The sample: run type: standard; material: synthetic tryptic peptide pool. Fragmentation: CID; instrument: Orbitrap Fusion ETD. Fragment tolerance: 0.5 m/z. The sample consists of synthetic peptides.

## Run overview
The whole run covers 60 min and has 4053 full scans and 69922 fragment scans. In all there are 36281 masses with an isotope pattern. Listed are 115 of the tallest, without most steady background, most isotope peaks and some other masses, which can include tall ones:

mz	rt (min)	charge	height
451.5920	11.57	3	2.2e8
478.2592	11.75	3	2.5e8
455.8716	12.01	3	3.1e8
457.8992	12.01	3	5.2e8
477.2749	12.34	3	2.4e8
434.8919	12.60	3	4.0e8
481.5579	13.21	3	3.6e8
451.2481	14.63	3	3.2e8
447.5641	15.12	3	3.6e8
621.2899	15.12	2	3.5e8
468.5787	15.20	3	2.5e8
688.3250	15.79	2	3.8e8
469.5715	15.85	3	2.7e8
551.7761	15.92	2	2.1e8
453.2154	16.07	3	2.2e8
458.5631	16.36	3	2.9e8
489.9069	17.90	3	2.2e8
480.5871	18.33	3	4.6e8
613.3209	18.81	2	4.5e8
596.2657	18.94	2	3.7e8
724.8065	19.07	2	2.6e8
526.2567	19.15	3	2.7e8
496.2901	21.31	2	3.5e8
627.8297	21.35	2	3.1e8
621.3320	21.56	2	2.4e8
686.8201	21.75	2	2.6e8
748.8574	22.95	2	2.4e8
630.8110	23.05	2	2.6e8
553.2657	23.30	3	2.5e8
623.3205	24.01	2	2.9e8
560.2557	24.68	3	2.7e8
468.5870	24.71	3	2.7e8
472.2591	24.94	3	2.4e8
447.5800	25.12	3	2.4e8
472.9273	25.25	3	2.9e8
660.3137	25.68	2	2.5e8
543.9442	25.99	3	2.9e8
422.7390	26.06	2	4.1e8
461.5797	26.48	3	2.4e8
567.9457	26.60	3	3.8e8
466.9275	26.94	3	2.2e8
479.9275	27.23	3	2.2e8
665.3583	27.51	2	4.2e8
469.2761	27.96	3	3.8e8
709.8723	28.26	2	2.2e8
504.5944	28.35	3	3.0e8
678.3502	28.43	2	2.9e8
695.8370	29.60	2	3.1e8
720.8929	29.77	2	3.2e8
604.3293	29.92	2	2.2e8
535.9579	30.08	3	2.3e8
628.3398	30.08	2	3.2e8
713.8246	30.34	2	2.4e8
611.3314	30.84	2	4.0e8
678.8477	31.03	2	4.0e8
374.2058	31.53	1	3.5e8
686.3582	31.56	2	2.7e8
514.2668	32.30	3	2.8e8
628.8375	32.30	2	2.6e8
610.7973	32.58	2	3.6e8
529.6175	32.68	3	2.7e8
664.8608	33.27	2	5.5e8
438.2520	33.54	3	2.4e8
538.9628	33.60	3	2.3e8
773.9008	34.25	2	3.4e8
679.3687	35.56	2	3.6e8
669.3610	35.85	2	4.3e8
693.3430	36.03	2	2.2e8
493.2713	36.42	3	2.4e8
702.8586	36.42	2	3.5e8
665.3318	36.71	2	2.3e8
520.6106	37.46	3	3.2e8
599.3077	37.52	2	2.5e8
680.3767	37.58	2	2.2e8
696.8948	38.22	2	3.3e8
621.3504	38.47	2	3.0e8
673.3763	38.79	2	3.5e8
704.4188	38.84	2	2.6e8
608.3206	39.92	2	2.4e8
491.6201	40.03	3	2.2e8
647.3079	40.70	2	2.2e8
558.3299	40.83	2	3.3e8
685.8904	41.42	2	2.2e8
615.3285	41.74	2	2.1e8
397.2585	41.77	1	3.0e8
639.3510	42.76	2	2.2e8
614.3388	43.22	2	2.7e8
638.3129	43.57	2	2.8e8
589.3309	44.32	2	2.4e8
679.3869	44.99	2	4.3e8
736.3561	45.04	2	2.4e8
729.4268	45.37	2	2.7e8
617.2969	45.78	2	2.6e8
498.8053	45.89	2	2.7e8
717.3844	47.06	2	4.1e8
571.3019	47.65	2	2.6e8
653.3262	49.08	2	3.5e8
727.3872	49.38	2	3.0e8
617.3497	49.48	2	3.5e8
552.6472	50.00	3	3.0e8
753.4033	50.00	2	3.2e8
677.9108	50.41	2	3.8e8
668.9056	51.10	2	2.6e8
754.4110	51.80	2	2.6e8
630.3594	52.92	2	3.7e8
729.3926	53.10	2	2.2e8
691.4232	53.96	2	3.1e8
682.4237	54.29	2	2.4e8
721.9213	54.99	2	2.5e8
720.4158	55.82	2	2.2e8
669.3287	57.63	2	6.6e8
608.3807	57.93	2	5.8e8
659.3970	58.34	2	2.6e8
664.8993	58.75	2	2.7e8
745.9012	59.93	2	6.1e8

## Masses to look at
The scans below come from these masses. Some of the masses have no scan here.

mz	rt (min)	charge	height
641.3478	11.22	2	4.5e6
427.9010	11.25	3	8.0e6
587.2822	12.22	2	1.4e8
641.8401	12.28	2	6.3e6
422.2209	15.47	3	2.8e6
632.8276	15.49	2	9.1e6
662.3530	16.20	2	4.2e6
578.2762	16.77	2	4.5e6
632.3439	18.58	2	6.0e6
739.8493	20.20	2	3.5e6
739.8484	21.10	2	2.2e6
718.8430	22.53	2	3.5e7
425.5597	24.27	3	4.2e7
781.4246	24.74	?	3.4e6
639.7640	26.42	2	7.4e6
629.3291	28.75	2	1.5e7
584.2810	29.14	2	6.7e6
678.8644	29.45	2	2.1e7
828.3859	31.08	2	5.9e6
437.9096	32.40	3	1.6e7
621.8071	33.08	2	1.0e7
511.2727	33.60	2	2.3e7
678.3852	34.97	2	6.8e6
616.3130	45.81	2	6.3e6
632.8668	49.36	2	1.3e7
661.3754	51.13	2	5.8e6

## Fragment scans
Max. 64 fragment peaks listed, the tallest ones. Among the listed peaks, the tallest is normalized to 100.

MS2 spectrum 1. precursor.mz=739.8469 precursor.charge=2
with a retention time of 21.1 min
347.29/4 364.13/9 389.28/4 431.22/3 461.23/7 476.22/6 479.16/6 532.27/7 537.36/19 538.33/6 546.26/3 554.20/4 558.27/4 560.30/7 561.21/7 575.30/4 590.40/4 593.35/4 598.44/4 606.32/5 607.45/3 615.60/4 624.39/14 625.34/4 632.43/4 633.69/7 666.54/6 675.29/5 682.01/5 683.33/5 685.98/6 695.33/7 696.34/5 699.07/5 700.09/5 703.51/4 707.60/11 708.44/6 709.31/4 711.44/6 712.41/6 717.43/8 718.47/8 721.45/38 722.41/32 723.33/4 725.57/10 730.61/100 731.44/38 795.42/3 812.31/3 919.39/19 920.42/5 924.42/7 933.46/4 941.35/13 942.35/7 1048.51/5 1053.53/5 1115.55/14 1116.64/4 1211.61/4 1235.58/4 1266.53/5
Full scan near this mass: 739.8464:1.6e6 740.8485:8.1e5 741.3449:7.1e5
Fragment ions:
ion	m/z
y3+	347.29
b4+	431.22
y4+	461.23
b5+	546.26
y5+	590.40
parent-H2O++	730.61
y8+	933.46
y9+	1048.51
b10-NH3+	1115.55
b10-NH3+ 13C	1116.64
y11+	1266.53
What it could be:
1. (+26)-VSAM(ox)DNTQENSLK: 0.85

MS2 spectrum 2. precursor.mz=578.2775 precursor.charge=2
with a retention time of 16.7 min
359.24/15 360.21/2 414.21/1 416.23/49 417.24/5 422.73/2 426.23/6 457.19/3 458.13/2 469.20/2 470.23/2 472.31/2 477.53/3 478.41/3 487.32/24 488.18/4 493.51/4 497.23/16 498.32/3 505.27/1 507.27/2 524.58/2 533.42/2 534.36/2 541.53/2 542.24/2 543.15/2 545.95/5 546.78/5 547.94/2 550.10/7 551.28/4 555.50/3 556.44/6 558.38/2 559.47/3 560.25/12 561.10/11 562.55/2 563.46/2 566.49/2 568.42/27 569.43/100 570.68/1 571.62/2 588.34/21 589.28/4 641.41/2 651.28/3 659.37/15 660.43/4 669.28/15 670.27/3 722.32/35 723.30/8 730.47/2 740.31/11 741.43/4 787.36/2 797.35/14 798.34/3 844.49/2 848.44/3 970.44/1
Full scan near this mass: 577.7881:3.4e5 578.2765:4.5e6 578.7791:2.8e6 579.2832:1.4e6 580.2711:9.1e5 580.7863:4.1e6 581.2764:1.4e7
Fragment ions:
ion	m/z
y3+	359.24
y3+ 13C	360.21
y4+	416.23
y4+ 13C	417.24
b5+	426.23
y5+	487.32
y5+ 13C	488.18
b6+	497.23
b6+ 13C	498.32
parent-H2O++	569.43
y6+	588.34
y6+ 13C	589.28
b8-H2O+	651.28
y7+	659.37
y7+ 13C	660.43
b8+	669.28
b8+ 13C	670.27
b9-H2O+	722.32
b9-H2O+ 13C	723.30
y8+	730.47
b9+	740.31
b9+ 13C	741.43
b10+	797.35
b10+ 13C	798.34
What it could be:
1. EAE(-h2o)GGAATAGPSR: 0.65
2. E(-h2o)AEGGAATAGPSR: 0.25
These differ only in where the modification sits.

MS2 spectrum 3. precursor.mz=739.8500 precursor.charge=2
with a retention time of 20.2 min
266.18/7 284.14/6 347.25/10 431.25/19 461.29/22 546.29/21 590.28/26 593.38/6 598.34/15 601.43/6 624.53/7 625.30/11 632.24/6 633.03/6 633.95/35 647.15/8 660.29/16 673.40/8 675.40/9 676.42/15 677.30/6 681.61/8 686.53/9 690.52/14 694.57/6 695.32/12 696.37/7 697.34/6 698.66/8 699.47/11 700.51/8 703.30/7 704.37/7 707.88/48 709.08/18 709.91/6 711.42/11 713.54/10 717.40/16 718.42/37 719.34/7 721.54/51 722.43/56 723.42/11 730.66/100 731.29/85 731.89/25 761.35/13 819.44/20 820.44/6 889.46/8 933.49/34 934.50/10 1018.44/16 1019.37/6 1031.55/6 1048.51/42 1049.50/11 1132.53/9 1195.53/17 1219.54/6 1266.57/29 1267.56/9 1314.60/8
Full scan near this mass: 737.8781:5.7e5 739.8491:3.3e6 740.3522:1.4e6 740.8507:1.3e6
The same precursor as scan 1. Recurring here: scan 1's b4+, b5+, y3+, y4+, y5+, y8+, y9+ and y11+.
Fragment ions:
ion	m/z
b3-H2O+	266.18
b3+	284.14
y3+	347.25
b4+	431.25
y4+	461.29
b5+	546.29
y5+	590.28
y10++	598.34
a6+	632.24
y11++	633.95
b6+	660.29
y6+	718.42
y6+ 13C	719.34
parent-H2O++	730.66
b7+	761.35
y7+	819.44
y7+ 13C	820.44
b8+	889.46
y8+	933.49
y8+ 13C	934.50
b9+	1018.44
b9+ 13C	1019.37
y9-NH3+	1031.55
y9+	1048.51
y9+ 13C	1049.50
b10+	1132.53
y10+	1195.53
b11+	1219.54
y11+	1266.57
y11+ 13C	1267.56
b12-H2O+	1314.60
What it could be:
1. (+26)-VSAM(ox)DNTQENSLK: 0.85

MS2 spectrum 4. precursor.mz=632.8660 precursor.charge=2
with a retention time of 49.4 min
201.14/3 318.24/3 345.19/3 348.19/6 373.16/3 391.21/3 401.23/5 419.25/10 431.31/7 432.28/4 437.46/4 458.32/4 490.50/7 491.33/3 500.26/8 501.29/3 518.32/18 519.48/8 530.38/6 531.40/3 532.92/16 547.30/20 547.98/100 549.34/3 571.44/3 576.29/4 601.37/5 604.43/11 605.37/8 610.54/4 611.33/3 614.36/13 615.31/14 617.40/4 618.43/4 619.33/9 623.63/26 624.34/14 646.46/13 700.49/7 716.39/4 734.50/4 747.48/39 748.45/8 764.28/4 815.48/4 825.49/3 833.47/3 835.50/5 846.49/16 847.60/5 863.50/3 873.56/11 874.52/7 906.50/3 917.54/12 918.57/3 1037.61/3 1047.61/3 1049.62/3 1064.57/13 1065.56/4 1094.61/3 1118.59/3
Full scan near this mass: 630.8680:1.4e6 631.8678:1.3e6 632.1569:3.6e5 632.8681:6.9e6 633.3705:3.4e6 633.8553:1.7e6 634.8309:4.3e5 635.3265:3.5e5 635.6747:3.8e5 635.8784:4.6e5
Fragment ions:
ion	m/z
b3+	348.19
a4+	391.21
b4-H2O+	401.23
b4+	419.25
y4+	432.28
b5-H2O+	500.26
b5+	518.32
b5+ 13C	519.48
y5-NH3+	530.38
y5-NH3+ 13C	531.40
y10++	532.92
y5+	547.30
b6-H2O+	601.37
b6+	619.33
parent-H2O++	623.63
y6+	646.46
b7-H2O+	700.49
y7+	747.48
y7+ 13C	748.45
b8-H2O+	815.48
b8+	833.47
y8+	846.49
y8+ 13C	847.60
a9+	906.50
y9+	917.54
y9+ 13C	918.57
y10+	1064.57
y10+ 13C	1065.56
b11+	1118.59
What it could be:
1. SLFAVTVDTLAK: 0.99

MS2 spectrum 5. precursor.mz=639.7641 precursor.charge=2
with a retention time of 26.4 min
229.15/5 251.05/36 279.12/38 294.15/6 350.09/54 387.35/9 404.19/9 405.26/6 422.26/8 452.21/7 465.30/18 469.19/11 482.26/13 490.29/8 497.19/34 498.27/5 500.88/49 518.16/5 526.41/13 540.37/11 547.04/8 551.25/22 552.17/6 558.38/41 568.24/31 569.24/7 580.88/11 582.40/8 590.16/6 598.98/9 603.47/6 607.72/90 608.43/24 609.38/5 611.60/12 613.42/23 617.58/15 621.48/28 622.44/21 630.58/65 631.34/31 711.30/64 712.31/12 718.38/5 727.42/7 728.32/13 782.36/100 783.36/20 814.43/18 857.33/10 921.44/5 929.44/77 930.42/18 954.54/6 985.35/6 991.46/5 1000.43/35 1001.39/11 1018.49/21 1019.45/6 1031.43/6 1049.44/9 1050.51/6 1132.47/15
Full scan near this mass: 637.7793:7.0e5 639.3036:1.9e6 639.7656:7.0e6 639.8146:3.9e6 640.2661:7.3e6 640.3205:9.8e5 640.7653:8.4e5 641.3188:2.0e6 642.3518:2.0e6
Fragment ions:
ion	m/z
a2+	251.05
b2+	279.12
y2+	294.15
b3+	350.09
y3-H2O+	404.19
y3+	422.26
y7++	465.30
a4+	469.19
b4+	497.19
b4+ 13C	498.27
y8++	500.88
y4+	551.25
y4+ 13C	552.17
b5+	568.24
b5+ 13C	569.24
y9++	582.40
parent-H2O++	630.58
y5+	711.30
y5+ 13C	712.31
b6+	728.32
y6+	782.36
y6+ 13C	783.36
b7+	857.33
y7+	929.44
y7+ 13C	930.42
b8+	985.35
y8+	1000.43
y8+ 13C	1001.39
b9+	1132.47
What it could be:
1. DYAFAC(cam)EQM(ox)K: 0.99

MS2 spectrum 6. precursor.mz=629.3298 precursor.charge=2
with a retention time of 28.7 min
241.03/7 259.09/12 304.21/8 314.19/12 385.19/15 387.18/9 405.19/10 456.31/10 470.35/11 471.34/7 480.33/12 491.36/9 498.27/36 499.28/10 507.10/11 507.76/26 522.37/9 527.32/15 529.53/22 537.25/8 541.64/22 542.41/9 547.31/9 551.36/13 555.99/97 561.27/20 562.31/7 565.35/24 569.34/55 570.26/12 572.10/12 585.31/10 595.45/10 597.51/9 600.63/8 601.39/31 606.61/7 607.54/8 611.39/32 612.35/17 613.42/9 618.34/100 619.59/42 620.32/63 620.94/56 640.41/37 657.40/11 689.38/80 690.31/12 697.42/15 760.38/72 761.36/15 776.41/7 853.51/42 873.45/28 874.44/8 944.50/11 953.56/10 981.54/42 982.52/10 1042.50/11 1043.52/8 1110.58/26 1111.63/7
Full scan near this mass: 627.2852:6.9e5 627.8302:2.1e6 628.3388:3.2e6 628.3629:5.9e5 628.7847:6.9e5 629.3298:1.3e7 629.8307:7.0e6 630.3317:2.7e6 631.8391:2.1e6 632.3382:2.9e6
Fragment ions:
ion	m/z
y2-H2O+	259.09
b3+	314.19
b4+	385.19
y3-H2O+	387.18
y3+	405.19
a5+	470.35
b5-H2O+	480.33
b5+	498.27
b5+ 13C	499.28
y10++	529.53
b6-H2O+	551.36
b11++	555.99
y4+	561.27
y4+ 13C	562.31
b6+	569.34
b6+ 13C	570.26
y5+	618.34
parent-H2O++	620.32
b7+	640.41
y6+	689.38
y6+ 13C	690.31
b8+	697.42
y7+	760.38
y7+ 13C	761.36
b9+	853.51
y8+	873.45
y8+ 13C	874.44
y9+	944.50
a10+	953.56
b10+	981.54
b10+ 13C	982.52
b11+	1110.58
b11+ 13C	1111.63
What it could be:
1. AELALAAGRQEE: 0.99

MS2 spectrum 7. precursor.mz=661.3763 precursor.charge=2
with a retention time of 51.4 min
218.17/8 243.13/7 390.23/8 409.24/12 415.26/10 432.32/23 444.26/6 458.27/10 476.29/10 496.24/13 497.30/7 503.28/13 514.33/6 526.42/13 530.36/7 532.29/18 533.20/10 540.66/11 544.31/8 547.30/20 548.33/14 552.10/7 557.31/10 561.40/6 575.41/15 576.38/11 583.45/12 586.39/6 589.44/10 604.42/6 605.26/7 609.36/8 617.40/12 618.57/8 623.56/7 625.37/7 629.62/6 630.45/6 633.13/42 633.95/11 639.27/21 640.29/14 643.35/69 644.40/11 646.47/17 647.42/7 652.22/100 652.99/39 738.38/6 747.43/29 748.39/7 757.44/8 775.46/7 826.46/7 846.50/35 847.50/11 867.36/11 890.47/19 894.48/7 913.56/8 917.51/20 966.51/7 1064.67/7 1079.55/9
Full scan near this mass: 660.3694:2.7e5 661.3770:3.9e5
Compared with scan 4, this peptide measures about 57.02 Da heavier. The peaks in common include scan 4's y4+, y5+, y6+, y7+, y8+, y9+ and y10+. Shifted by that mass: that scan's b4+ to 476.29 (b5+ here), b5+ to 575.41 (b6+ here), b8+ to 890.47 (b9+ here).
Fragment ions:
ion	m/z
y2+	218.17
y4-NH3+	415.26
y4+	432.32
b5-H2O+	458.27
b5+	476.29
y5-NH3+	530.36
y5+	547.30
b6-H2O+	557.31
b6+	575.41
y11++	589.44
y12++	633.13
y6+	646.47
y6+ 13C	647.42
parent-H2O++	652.22
y7+	747.43
y7+ 13C	748.39
b8-H2O+	757.44
b8+	775.46
y8+	846.50
y8+ 13C	847.50
b9+	890.47
y9+	917.51
y10+	1064.67
What it could be:
1. GSLFAVTVDTLAK: 0.99

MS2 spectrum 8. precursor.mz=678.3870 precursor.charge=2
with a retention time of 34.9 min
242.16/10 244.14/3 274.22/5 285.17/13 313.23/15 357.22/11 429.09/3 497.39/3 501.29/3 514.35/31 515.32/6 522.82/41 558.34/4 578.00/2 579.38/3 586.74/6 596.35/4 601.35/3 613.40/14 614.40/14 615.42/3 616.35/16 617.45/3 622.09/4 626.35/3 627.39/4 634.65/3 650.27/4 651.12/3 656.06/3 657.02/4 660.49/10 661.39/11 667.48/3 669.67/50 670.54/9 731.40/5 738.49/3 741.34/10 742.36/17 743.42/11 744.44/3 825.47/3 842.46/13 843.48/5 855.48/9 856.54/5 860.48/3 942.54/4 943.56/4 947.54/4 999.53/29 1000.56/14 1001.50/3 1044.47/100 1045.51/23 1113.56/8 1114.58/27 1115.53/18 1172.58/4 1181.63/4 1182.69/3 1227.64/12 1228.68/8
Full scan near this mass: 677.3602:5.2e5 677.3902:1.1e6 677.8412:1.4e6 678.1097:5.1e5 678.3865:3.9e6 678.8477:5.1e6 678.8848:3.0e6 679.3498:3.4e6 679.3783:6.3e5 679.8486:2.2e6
Fragment ions:
ion	m/z
b2+	242.16
b3+	357.22
b5+	501.29
y4+	514.35
y4+ 13C	515.32
y5+	613.40
parent-H2O++	669.67
y6+	742.36
b7+	743.42
b7+ 13C	744.44
b8-NH3+	825.47
b8+	842.46
b8+ 13C	843.48
y7+	855.48
y7+ 13C	856.54
y8+	942.54
y9+	999.53
y9+ 13C	1000.56
y10+	1114.58
y10+ 13C	1115.53
b11+	1181.63
b11+ 13C	1182.69
y11+	1227.64
y11+ 13C	1228.68
What it could be:
1. KIDGSLEVPLER: 0.99

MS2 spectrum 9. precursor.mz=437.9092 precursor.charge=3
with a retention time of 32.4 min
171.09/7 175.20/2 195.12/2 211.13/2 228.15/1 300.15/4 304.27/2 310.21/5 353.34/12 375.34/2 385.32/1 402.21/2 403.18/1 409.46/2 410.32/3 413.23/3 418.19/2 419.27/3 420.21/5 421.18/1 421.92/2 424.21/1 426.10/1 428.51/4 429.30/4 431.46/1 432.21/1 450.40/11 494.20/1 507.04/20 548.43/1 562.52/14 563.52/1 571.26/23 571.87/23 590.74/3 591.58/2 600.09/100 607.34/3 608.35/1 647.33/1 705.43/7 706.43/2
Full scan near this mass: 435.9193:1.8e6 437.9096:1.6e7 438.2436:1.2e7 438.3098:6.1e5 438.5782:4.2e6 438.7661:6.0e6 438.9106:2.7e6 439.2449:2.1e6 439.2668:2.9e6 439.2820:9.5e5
Fragment ions:
ion	m/z
b3+	300.15
y6++	353.34
y8++	450.40
y9++	507.04
b6+	607.34
y6+	705.43
y6+ 13C	706.43
What it could be:
1. GELLGHPSFQVK: 0.98

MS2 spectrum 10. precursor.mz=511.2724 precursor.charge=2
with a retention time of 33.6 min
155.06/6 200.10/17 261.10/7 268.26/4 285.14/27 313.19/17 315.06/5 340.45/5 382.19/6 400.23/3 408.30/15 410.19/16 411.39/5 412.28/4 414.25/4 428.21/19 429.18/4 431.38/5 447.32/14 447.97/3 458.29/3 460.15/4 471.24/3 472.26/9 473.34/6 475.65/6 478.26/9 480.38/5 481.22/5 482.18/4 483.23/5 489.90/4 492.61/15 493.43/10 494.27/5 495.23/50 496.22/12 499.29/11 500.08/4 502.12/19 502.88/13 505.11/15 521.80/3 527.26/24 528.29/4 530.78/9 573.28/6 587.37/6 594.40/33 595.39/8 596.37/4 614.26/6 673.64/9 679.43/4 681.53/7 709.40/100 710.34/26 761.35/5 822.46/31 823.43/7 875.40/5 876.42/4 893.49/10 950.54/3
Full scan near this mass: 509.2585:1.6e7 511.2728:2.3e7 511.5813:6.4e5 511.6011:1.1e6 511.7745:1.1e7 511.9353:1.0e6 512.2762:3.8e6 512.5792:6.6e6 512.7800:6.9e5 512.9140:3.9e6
Fragment ions:
ion	m/z
b3+	200.10
y2+	261.10
a4+	285.14
b4+	313.19
a5+	400.23
y3+	408.30
b5-H2O+	410.19
b5+	428.21
b5+ 13C	429.18
y8++	447.32
y4-NH3+	478.26
y4+	495.23
y4+ 13C	496.22
a6+	499.29
parent-H2O++	502.12
b6+	527.26
b6+ 13C	528.29
y5+	594.40
y5+ 13C	595.39
b7+	614.26
y6+	709.40
y6+ 13C	710.34
b8+	761.35
y7+	822.46
y7+ 13C	823.43
b9+	875.40
y8+	893.49
y9+	950.54
What it could be:
1. AGALDVSFNK: 0.99

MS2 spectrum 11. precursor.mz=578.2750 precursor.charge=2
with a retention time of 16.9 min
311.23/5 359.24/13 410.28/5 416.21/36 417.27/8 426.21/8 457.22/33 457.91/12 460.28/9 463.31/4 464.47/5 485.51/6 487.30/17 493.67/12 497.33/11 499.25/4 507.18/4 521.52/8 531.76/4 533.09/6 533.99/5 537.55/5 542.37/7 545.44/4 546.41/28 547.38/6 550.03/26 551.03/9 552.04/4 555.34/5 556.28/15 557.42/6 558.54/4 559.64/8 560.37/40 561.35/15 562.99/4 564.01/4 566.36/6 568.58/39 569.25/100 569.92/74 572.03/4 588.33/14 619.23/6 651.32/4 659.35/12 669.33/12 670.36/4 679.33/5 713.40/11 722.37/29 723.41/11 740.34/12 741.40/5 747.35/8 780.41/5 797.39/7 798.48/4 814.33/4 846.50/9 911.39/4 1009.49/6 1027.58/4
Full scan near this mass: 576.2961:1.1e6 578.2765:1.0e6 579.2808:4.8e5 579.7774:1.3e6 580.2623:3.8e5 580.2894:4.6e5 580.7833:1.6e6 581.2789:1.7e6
Fragment ions:
ion	m/z
y3+	359.24
y4+	416.21
y4+ 13C	417.27
b5+	426.21
y5+	487.30
b6+	497.33
parent-H2O++	569.25
y6+	588.33
b8-H2O+	651.32
y7+	659.35
b8+	669.33
b8+ 13C	670.36
y8-NH3+	713.40
b9-H2O+	722.37
b9-H2O+ 13C	723.41
b9+	740.34
b9+ 13C	741.40
b10+	797.39
b10+ 13C	798.48
y12-NH3+	1009.49
What it could be:
1. EAE(-h2o)GGAATAGPSR: 0.45
2. E(-h2o)AEGGAATAGPSR: 0.40
These differ only in where the modification sits.

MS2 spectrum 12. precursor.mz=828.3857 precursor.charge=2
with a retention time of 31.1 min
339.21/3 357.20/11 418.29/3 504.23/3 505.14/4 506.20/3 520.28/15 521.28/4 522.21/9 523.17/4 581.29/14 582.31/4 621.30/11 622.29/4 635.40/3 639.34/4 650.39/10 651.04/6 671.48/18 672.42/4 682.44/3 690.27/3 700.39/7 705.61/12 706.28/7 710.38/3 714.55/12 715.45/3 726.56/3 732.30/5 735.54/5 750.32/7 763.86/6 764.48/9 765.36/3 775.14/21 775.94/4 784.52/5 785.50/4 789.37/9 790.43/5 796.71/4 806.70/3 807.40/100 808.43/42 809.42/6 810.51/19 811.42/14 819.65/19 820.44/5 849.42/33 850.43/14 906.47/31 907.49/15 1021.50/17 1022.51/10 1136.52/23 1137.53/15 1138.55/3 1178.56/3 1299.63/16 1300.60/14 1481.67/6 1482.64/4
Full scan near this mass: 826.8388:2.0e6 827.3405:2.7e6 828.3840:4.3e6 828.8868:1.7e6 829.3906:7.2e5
Fragment ions:
ion	m/z
b3-H2O+	339.21
b3+	357.20
y3+	418.29
b4+	520.28
b4+ 13C	521.28
y4+	581.29
y4+ 13C	582.31
b5+	635.40
y10++	650.39
y5+	710.38
y11++	714.55
b6-H2O+	732.30
b6+	750.32
y12++	763.86
y6-H2O+	789.37
y6+	807.40
y6+ 13C	808.43
parent-H2O++	819.65
b7+	849.42
b7+ 13C	850.43
y7+	906.47
y7+ 13C	907.49
y8+	1021.50
y8+ 13C	1022.51
y9+	1136.52
y9+ 13C	1137.53
y10+	1299.63
y10+ 13C	1300.60
b12+	1481.67
b12+ 13C	1482.64
What it could be:
1. (ac)-SVQYDDVPEYKDR: 0.90

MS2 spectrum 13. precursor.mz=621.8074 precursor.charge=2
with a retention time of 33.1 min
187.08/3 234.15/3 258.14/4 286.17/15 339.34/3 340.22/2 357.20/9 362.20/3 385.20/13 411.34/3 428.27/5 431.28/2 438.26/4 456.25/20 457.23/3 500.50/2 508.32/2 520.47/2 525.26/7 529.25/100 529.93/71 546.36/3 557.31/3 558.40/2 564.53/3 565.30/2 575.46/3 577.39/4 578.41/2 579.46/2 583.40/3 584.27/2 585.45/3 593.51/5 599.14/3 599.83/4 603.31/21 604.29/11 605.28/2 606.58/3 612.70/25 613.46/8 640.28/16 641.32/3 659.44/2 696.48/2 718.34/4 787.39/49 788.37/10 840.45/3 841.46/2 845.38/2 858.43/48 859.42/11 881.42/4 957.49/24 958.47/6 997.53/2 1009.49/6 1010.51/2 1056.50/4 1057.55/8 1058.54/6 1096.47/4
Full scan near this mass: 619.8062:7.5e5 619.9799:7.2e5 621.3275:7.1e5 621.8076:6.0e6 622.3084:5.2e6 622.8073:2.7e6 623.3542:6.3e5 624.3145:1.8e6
Fragment ions:
ion	m/z
b2+	187.08
y2+	234.15
a3+	258.14
b3+	286.17
a4+	357.20
y3+	362.20
b4+	385.20
a5+	428.27
b5-H2O+	438.26
b5+	456.25
b5+ 13C	457.23
y4+	525.26
y9++	529.25
b6-H2O+	585.45
b6+	603.31
b6+ 13C	604.29
parent-H2O++	612.70
y5+	640.28
y5+ 13C	641.32
b7+	718.34
y6+	787.39
y6+ 13C	788.37
y7-H2O+	840.45
y7+	858.43
y7+ 13C	859.42
b8+	881.42
y8+	957.49
y8+ 13C	958.47
b9+	1009.49
b9+ 13C	1010.51
y9+	1056.50
b10+	1096.47
What it could be:
1. GEVVAFDYQSK: 0.99

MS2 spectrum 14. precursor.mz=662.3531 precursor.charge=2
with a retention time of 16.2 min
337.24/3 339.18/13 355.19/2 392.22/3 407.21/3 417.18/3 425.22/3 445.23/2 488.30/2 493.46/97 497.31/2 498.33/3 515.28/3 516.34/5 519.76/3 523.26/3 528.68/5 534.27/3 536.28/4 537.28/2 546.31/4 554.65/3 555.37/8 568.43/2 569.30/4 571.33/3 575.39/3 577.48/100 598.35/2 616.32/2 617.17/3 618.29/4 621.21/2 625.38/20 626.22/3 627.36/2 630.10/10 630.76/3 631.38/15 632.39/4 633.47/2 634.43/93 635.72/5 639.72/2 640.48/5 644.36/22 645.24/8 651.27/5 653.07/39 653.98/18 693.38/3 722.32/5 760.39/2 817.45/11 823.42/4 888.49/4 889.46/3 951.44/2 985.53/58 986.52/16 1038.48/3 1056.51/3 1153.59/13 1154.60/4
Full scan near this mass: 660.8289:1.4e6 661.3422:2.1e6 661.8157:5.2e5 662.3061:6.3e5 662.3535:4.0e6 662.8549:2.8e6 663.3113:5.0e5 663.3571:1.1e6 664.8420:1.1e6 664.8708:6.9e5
Fragment ions:
ion	m/z
b3+	339.18
y10++	493.46
y5-H2O+	516.34
y5+	534.27
b6-H2O+	546.31
y12++	577.48
y6+	631.38
y6+ 13C	632.39
parent-H2O++	653.07
b7+	693.38
y7+	760.39
y8+	817.45
y9+	888.49
y10+	985.53
y11-H2O+	1038.48
y11+	1056.51
y12+	1153.59
y12+ 13C	1154.60
What it could be:
1. (ac)-KPAPAGEPVNSSK: 0.90

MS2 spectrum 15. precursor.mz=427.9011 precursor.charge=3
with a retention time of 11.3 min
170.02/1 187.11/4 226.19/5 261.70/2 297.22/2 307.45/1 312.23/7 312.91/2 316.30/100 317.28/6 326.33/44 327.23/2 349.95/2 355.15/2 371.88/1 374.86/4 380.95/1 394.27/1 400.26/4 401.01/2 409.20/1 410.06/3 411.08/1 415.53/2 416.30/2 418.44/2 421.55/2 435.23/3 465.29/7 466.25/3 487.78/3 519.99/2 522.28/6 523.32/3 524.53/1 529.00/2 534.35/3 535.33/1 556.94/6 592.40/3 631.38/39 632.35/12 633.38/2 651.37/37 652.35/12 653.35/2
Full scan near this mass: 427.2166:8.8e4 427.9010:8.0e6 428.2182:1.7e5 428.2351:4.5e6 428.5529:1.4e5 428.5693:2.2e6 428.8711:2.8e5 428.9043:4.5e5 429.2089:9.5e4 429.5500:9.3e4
Compared with scan 14, the neutral mass is about 42.01 Da lighter. Shared peaks include that scan's y5+ and y6+. Moved by the same mass: that scan's b7+ to 651.37.
Fragment ions:
ion	m/z
b2+	226.19
b6++	261.70
y6++	316.30
b7++	326.33
b8++	374.86
y4+	435.23
b5+	465.29
b5+ 13C	466.25
b6+	522.28
y5+	534.35
y6+	631.38
y6+ 13C	632.35
b7+	651.37
b7+ 13C	652.35
What it could be:
1. KPAPAGEPVNSSK: 0.99

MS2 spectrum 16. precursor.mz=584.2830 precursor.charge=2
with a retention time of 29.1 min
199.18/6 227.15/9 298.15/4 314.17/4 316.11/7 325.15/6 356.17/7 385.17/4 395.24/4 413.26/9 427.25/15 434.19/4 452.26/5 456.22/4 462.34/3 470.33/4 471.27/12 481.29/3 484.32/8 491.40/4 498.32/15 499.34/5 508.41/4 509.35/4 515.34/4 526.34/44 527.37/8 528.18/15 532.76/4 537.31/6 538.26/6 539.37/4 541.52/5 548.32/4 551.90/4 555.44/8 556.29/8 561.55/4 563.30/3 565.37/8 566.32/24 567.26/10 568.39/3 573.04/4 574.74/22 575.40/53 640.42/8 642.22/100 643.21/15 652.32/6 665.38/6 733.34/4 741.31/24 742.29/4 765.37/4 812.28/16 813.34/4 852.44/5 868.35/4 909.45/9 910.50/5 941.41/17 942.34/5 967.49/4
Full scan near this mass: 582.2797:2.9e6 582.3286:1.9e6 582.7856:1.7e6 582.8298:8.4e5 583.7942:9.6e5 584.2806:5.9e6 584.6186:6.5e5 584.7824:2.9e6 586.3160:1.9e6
Fragment ions:
ion	m/z
a2+	199.18
b2+	227.15
y2-H2O+	298.15
y2+	316.11
b3+	356.17
b4+	427.25
y9++	471.27
a5+	498.32
b5+	526.34
b5+ 13C	527.37
y4+	528.18
b6-H2O+	565.37
parent-H2O++	575.40
b7+	640.42
y6+	642.22
y6+ 13C	643.21
y7+	741.31
y7+ 13C	742.29
y8+	812.28
y8+ 13C	813.34
b9+	852.44
y9+	941.41
y9+ 13C	942.34
What it could be:
1. LLEAVGGPDC(cam)H: 0.99

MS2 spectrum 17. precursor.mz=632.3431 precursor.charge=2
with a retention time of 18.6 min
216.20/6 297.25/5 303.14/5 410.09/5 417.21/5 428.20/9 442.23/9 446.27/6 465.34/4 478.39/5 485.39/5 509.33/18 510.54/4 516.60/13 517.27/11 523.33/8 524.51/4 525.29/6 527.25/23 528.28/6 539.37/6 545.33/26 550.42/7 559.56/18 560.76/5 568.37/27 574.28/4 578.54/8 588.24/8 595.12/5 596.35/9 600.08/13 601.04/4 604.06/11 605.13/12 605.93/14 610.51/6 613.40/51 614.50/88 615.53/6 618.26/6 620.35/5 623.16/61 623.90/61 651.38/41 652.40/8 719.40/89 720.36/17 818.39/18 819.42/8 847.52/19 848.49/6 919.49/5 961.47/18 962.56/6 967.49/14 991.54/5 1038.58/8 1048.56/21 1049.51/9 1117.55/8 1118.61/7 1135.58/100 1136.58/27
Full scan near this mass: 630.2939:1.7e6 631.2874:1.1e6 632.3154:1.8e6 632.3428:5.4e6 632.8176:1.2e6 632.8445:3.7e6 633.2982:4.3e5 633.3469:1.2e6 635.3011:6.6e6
Against scan 15, this peptide measures about 18.01 Da lighter. Recurring here: scan 15's b5+ and b7+. Shifted by that mass: that scan's y4+ to 417.21, y6+ to 613.40.
Fragment ions:
ion	m/z
y2+	216.20
b3+	297.25
y3+	303.14
y4+	417.21
b5+	465.34
b12++ or y12-H2O++	559.56
y12++	568.37
y6-NH3+	596.35
y6+	613.40
parent-H2O++	623.16
b7+	651.38
b7+ 13C	652.40
b9+	847.52
b9+ 13C	848.49
b10+	961.47
b10+ 13C	962.56
y10+	967.49
y11+	1038.58
b11+	1048.56
b11+ 13C	1049.51
y12+	1135.58
y12+ 13C	1136.58
What it could be:
1. KPAPAGEPVNSS(-h2o)K: 0.85

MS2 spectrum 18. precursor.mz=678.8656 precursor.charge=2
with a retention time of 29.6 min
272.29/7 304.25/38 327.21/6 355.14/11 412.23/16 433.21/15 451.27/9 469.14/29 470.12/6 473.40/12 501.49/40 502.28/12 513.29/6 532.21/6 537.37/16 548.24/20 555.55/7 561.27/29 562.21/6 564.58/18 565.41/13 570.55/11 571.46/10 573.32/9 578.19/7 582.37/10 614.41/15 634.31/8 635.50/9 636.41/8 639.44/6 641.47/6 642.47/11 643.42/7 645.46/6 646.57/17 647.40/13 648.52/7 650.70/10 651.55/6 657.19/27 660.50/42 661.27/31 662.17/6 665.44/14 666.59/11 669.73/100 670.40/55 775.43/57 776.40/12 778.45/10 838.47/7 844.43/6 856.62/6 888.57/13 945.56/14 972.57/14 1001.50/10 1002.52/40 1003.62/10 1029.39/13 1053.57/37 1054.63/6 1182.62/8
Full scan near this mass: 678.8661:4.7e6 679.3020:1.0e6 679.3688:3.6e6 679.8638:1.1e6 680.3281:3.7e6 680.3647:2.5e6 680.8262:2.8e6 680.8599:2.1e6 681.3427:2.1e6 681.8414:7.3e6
Fragment ions:
ion	m/z
y2+	304.25
a4+	327.21
b4+	355.14
b5+	412.23
y3+	433.21
b6-H2O+	451.27
b6+	469.14
b6+ 13C	470.12
y8++	473.40
y10++	537.37
y4+	561.27
y4+ 13C	562.21
b7+	582.37
y12++	614.41
parent-H2O++	669.73
y6+	775.43
y6+ 13C	776.40
b9-H2O+	778.45
y7+	888.57
y8+	945.56
y9+	1002.52
y9+ 13C	1003.62
b11+	1053.57
b11+ 13C	1054.63
b12+	1182.62
What it could be:
1. ET(-h2o)AAGGLTLKEER: 0.85
2. E(-h2o)TAAGGLTLKEER: 0.05
These differ only in where the modification sits.

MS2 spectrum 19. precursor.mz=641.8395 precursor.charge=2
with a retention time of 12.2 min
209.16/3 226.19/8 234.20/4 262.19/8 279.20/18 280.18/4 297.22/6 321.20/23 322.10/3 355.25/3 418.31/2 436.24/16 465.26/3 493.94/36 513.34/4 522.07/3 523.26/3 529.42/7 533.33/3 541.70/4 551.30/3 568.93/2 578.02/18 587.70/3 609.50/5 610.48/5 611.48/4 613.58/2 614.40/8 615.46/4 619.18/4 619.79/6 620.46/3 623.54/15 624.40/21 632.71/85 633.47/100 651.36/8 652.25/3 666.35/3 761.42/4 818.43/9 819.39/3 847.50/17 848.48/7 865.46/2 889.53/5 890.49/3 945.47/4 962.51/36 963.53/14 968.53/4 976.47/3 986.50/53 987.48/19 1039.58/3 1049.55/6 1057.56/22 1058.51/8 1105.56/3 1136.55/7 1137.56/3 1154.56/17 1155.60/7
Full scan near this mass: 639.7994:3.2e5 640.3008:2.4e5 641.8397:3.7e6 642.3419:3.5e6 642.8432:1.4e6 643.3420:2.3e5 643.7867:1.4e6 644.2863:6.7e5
Against scan 15, this peptide measures about 0.98 Da heavier. Shared peaks include that scan's b2+, b5+ and b7+.
Fragment ions:
ion	m/z
b2-NH3+	209.16
b2+	226.19
y2+	234.20
b3-H2O+	279.20
b3+	297.22
y3+	321.20
y4-H2O+	418.31
y4+	436.24
b5+	465.26
y10++	493.94
y11++	529.42
y12++	578.02
y6-H2O+	614.40
y6-H2O+ 13C	615.46
parent-H2O++	632.71
b7+	651.36
b7+ 13C	652.25
y7+	761.42
y8+	818.43
y8+ 13C	819.39
b9+	847.50
b9+ 13C	848.48
y9+	889.53
y9+ 13C	890.49
b10-NH3+	945.47
b10+	962.51
b10+ 13C	963.53
y10-H2O+	968.53
y10+	986.50
y10+ 13C	987.48
y11-H2O+	1039.58
b11+	1049.55
y11+	1057.56
y11+ 13C	1058.51
y12+	1154.56
y12+ 13C	1155.60
What it could be:
1. KPAPAGEPVN(deam)SSK: 0.99

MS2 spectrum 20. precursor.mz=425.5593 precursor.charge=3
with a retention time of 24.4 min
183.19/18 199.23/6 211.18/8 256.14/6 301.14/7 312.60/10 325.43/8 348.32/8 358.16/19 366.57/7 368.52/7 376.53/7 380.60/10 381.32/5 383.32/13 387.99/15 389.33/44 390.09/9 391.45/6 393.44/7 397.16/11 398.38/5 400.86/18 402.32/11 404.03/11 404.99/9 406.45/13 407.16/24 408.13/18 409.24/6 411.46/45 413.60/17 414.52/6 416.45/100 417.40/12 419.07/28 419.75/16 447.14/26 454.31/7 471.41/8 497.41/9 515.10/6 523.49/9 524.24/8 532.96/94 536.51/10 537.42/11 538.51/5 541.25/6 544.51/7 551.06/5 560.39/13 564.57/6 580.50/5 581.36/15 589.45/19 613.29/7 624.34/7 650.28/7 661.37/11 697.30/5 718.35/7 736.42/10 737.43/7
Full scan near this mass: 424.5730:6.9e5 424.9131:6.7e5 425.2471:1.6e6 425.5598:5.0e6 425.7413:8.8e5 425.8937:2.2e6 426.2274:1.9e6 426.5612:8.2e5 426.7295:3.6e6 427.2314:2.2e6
Fragment ions:
ion	m/z
a2+	183.19
b2+	211.18
b7++	358.16
b4+	383.32
y6++	411.46
parent-H2O+++	419.75
y3+ or y7++	447.14
b5+	454.31
y8++	497.41
y9++	532.96
y4+	560.39
y10++	589.45
y5+	661.37
What it could be:
1. PIATAC(cam)TIYHK: 0.99

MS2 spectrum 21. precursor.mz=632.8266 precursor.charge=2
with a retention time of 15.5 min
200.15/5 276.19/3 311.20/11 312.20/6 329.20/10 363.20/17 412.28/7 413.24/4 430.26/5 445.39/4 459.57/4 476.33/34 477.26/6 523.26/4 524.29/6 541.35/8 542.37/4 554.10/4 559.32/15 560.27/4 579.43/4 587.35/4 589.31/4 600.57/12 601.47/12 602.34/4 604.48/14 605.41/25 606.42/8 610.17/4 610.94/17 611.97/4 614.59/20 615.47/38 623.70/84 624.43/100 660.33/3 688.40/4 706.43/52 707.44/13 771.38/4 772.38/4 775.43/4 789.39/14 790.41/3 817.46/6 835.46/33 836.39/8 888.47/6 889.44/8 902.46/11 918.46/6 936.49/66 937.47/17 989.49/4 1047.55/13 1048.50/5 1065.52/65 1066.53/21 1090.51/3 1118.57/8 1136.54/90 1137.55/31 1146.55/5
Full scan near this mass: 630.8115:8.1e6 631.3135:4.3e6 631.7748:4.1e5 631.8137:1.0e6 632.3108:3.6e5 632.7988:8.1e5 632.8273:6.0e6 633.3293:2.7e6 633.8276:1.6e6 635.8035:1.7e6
Fragment ions:
ion	m/z
b2+	200.15
y2+	276.19
b3-H2O+	311.20
b3+	329.20
y3+	363.20
b4-H2O+	412.28
b4+	430.26
y4+	476.33
y4+ 13C	477.26
b5-H2O+	541.35
b5+	559.32
b5+ 13C	560.27
y5-H2O+	587.35
y5+	605.41
y5+ 13C	606.42
parent-H2O++	623.70
b6+	660.33
y6-H2O+	688.40
y6+	706.43
y6+ 13C	707.44
b7-H2O+	771.38
b7+	789.39
b7+ 13C	790.41
y7-H2O+	817.46
y7+	835.46
y7+ 13C	836.39
b8+	902.46
y8-H2O+	918.46
y8+	936.49
y8+ 13C	937.47
b9+	989.49
y9-H2O+	1047.55
y9+	1065.52
y9+ 13C	1066.53
b10+	1090.51
y10-H2O+	1118.57
y10+	1136.54
y10+ 13C	1137.55
What it could be:
1. KAETETEISTR: 0.99

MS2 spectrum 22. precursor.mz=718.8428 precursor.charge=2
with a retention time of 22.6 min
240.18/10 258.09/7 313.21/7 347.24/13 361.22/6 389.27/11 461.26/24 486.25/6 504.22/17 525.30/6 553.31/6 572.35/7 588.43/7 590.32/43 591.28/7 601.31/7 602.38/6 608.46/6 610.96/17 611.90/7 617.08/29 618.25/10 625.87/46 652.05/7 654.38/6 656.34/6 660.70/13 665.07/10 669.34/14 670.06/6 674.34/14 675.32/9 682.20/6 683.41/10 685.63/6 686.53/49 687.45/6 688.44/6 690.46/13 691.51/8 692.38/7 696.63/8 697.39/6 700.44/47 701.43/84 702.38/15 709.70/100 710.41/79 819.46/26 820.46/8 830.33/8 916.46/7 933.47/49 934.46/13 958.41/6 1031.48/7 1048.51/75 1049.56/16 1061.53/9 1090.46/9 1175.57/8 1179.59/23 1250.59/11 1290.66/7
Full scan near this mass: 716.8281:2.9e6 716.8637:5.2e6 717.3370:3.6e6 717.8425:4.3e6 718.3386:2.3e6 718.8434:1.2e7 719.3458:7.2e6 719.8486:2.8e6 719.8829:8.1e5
Against scan 1, this peptide measures about 42.01 Da lighter. The peaks in common include scan 1's y3+, y4+, y5+, y8+ and y9+. Moved by the same mass: scan 1's b4+ to 389.27, b5+ to 504.22.
Fragment ions:
ion	m/z
b3-H2O+	240.18
b3+	258.09
y3+	347.24
a4+	361.22
b4+	389.27
y4+	461.26
b5-H2O+	486.25
b5+	504.22
y5-H2O+	572.35
y5+	590.32
y5+ 13C	591.28
b6-NH3+	601.31
y11++	625.87
y12++	669.34
parent-H2O++	709.70
y7+	819.46
y7+ 13C	820.46
b8-NH3+	830.33
y8-NH3+	916.46
y8+	933.47
y8+ 13C	934.46
b9-H2O+	958.41
y9-NH3+	1031.48
y9+	1048.51
y9+ 13C	1049.56
b10+	1090.46
y10+	1179.59
y11+	1250.59
b12+	1290.66
What it could be:
1. VSAMDNTQENSLK: 0.99

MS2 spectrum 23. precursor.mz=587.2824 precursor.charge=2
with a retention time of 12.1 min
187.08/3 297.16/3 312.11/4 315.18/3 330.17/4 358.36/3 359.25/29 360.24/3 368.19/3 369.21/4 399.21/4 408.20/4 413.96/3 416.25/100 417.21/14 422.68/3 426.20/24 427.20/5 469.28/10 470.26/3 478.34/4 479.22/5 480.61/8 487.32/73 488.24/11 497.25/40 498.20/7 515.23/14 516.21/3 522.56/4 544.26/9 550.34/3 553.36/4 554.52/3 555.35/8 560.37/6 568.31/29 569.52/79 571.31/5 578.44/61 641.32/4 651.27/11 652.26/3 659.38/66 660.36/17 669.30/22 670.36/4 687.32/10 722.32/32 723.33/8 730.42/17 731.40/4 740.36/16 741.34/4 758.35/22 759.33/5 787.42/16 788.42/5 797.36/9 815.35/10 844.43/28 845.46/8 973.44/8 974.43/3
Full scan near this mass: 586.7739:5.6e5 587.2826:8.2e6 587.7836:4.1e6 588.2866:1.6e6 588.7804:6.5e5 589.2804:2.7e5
Fragment ions:
ion	m/z
b3-H2O+	312.11
b3+	330.17
y3+	359.25
y3+ 13C	360.24
b4-H2O+	369.21
y4-NH3+	399.21
y4+	416.25
y4+ 13C	417.21
b5-H2O+	426.20
y5-H2O+	469.28
y5+	487.32
y5+ 13C	488.24
b6-H2O+	497.25
b6-H2O+ 13C	498.20
b6+	515.23
b6+ 13C	516.21
b7-H2O+	568.31
y6-NH3+	571.31
parent-H2O++	578.44
y7-H2O+	641.32
y7+	659.38
y7+ 13C	660.36
b8-H2O+	669.30
b8-H2O+ 13C	670.36
b8+	687.32
y8+	730.42
y8+ 13C	731.40
b9-H2O+	740.36
b9-H2O+ 13C	741.34
b9+	758.35
b9+ 13C	759.33
y9+	787.42
y9+ 13C	788.42
b10-H2O+	797.36
b10+	815.35
y10+	844.43
y10+ 13C	845.46
y11+	973.44
y11+ 13C	974.43
What it could be:
1. EAEGGAATAGPSR: 0.99

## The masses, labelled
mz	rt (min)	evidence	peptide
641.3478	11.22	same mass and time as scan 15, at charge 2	KPAPAGEPVNSSK
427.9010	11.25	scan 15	KPAPAGEPVNSSK
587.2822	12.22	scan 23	EAEGGAATAGPSR
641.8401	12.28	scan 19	KPAPAGEPVN(deam)SSK
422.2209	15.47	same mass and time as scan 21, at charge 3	KAETETEISTR
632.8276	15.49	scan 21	KAETETEISTR
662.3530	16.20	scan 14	(ac)-KPAPAGEPVNSSK
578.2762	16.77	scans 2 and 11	EAE(-h2o)GGAATAGPSR (site uncertain)
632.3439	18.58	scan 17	KPAPAGEPVNSS(-h2o)K
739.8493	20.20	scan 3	(+26)-VSAM(ox)DNTQENSLK
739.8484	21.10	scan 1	(+26)-VSAM(ox)DNTQENSLK
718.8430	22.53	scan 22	VSAMDNTQENSLK
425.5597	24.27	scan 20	PIATAC(cam)TIYHK
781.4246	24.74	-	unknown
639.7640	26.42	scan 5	DYAFAC(cam)EQM(ox)K
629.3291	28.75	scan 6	AELALAAGRQEE
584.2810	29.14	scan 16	LLEAVGGPDC(cam)H
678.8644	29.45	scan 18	ET(-h2o)AAGGLTLKEER (site uncertain)
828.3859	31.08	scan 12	(ac)-SVQYDDVPEYKDR
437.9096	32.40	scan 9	GELLGHPSFQVK
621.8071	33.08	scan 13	GEVVAFDYQSK
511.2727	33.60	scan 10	AGALDVSFNK
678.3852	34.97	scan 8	KIDGSLEVPLER
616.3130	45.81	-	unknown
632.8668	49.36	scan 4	SLFAVTVDTLAK
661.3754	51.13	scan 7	GSLFAVTVDTLAK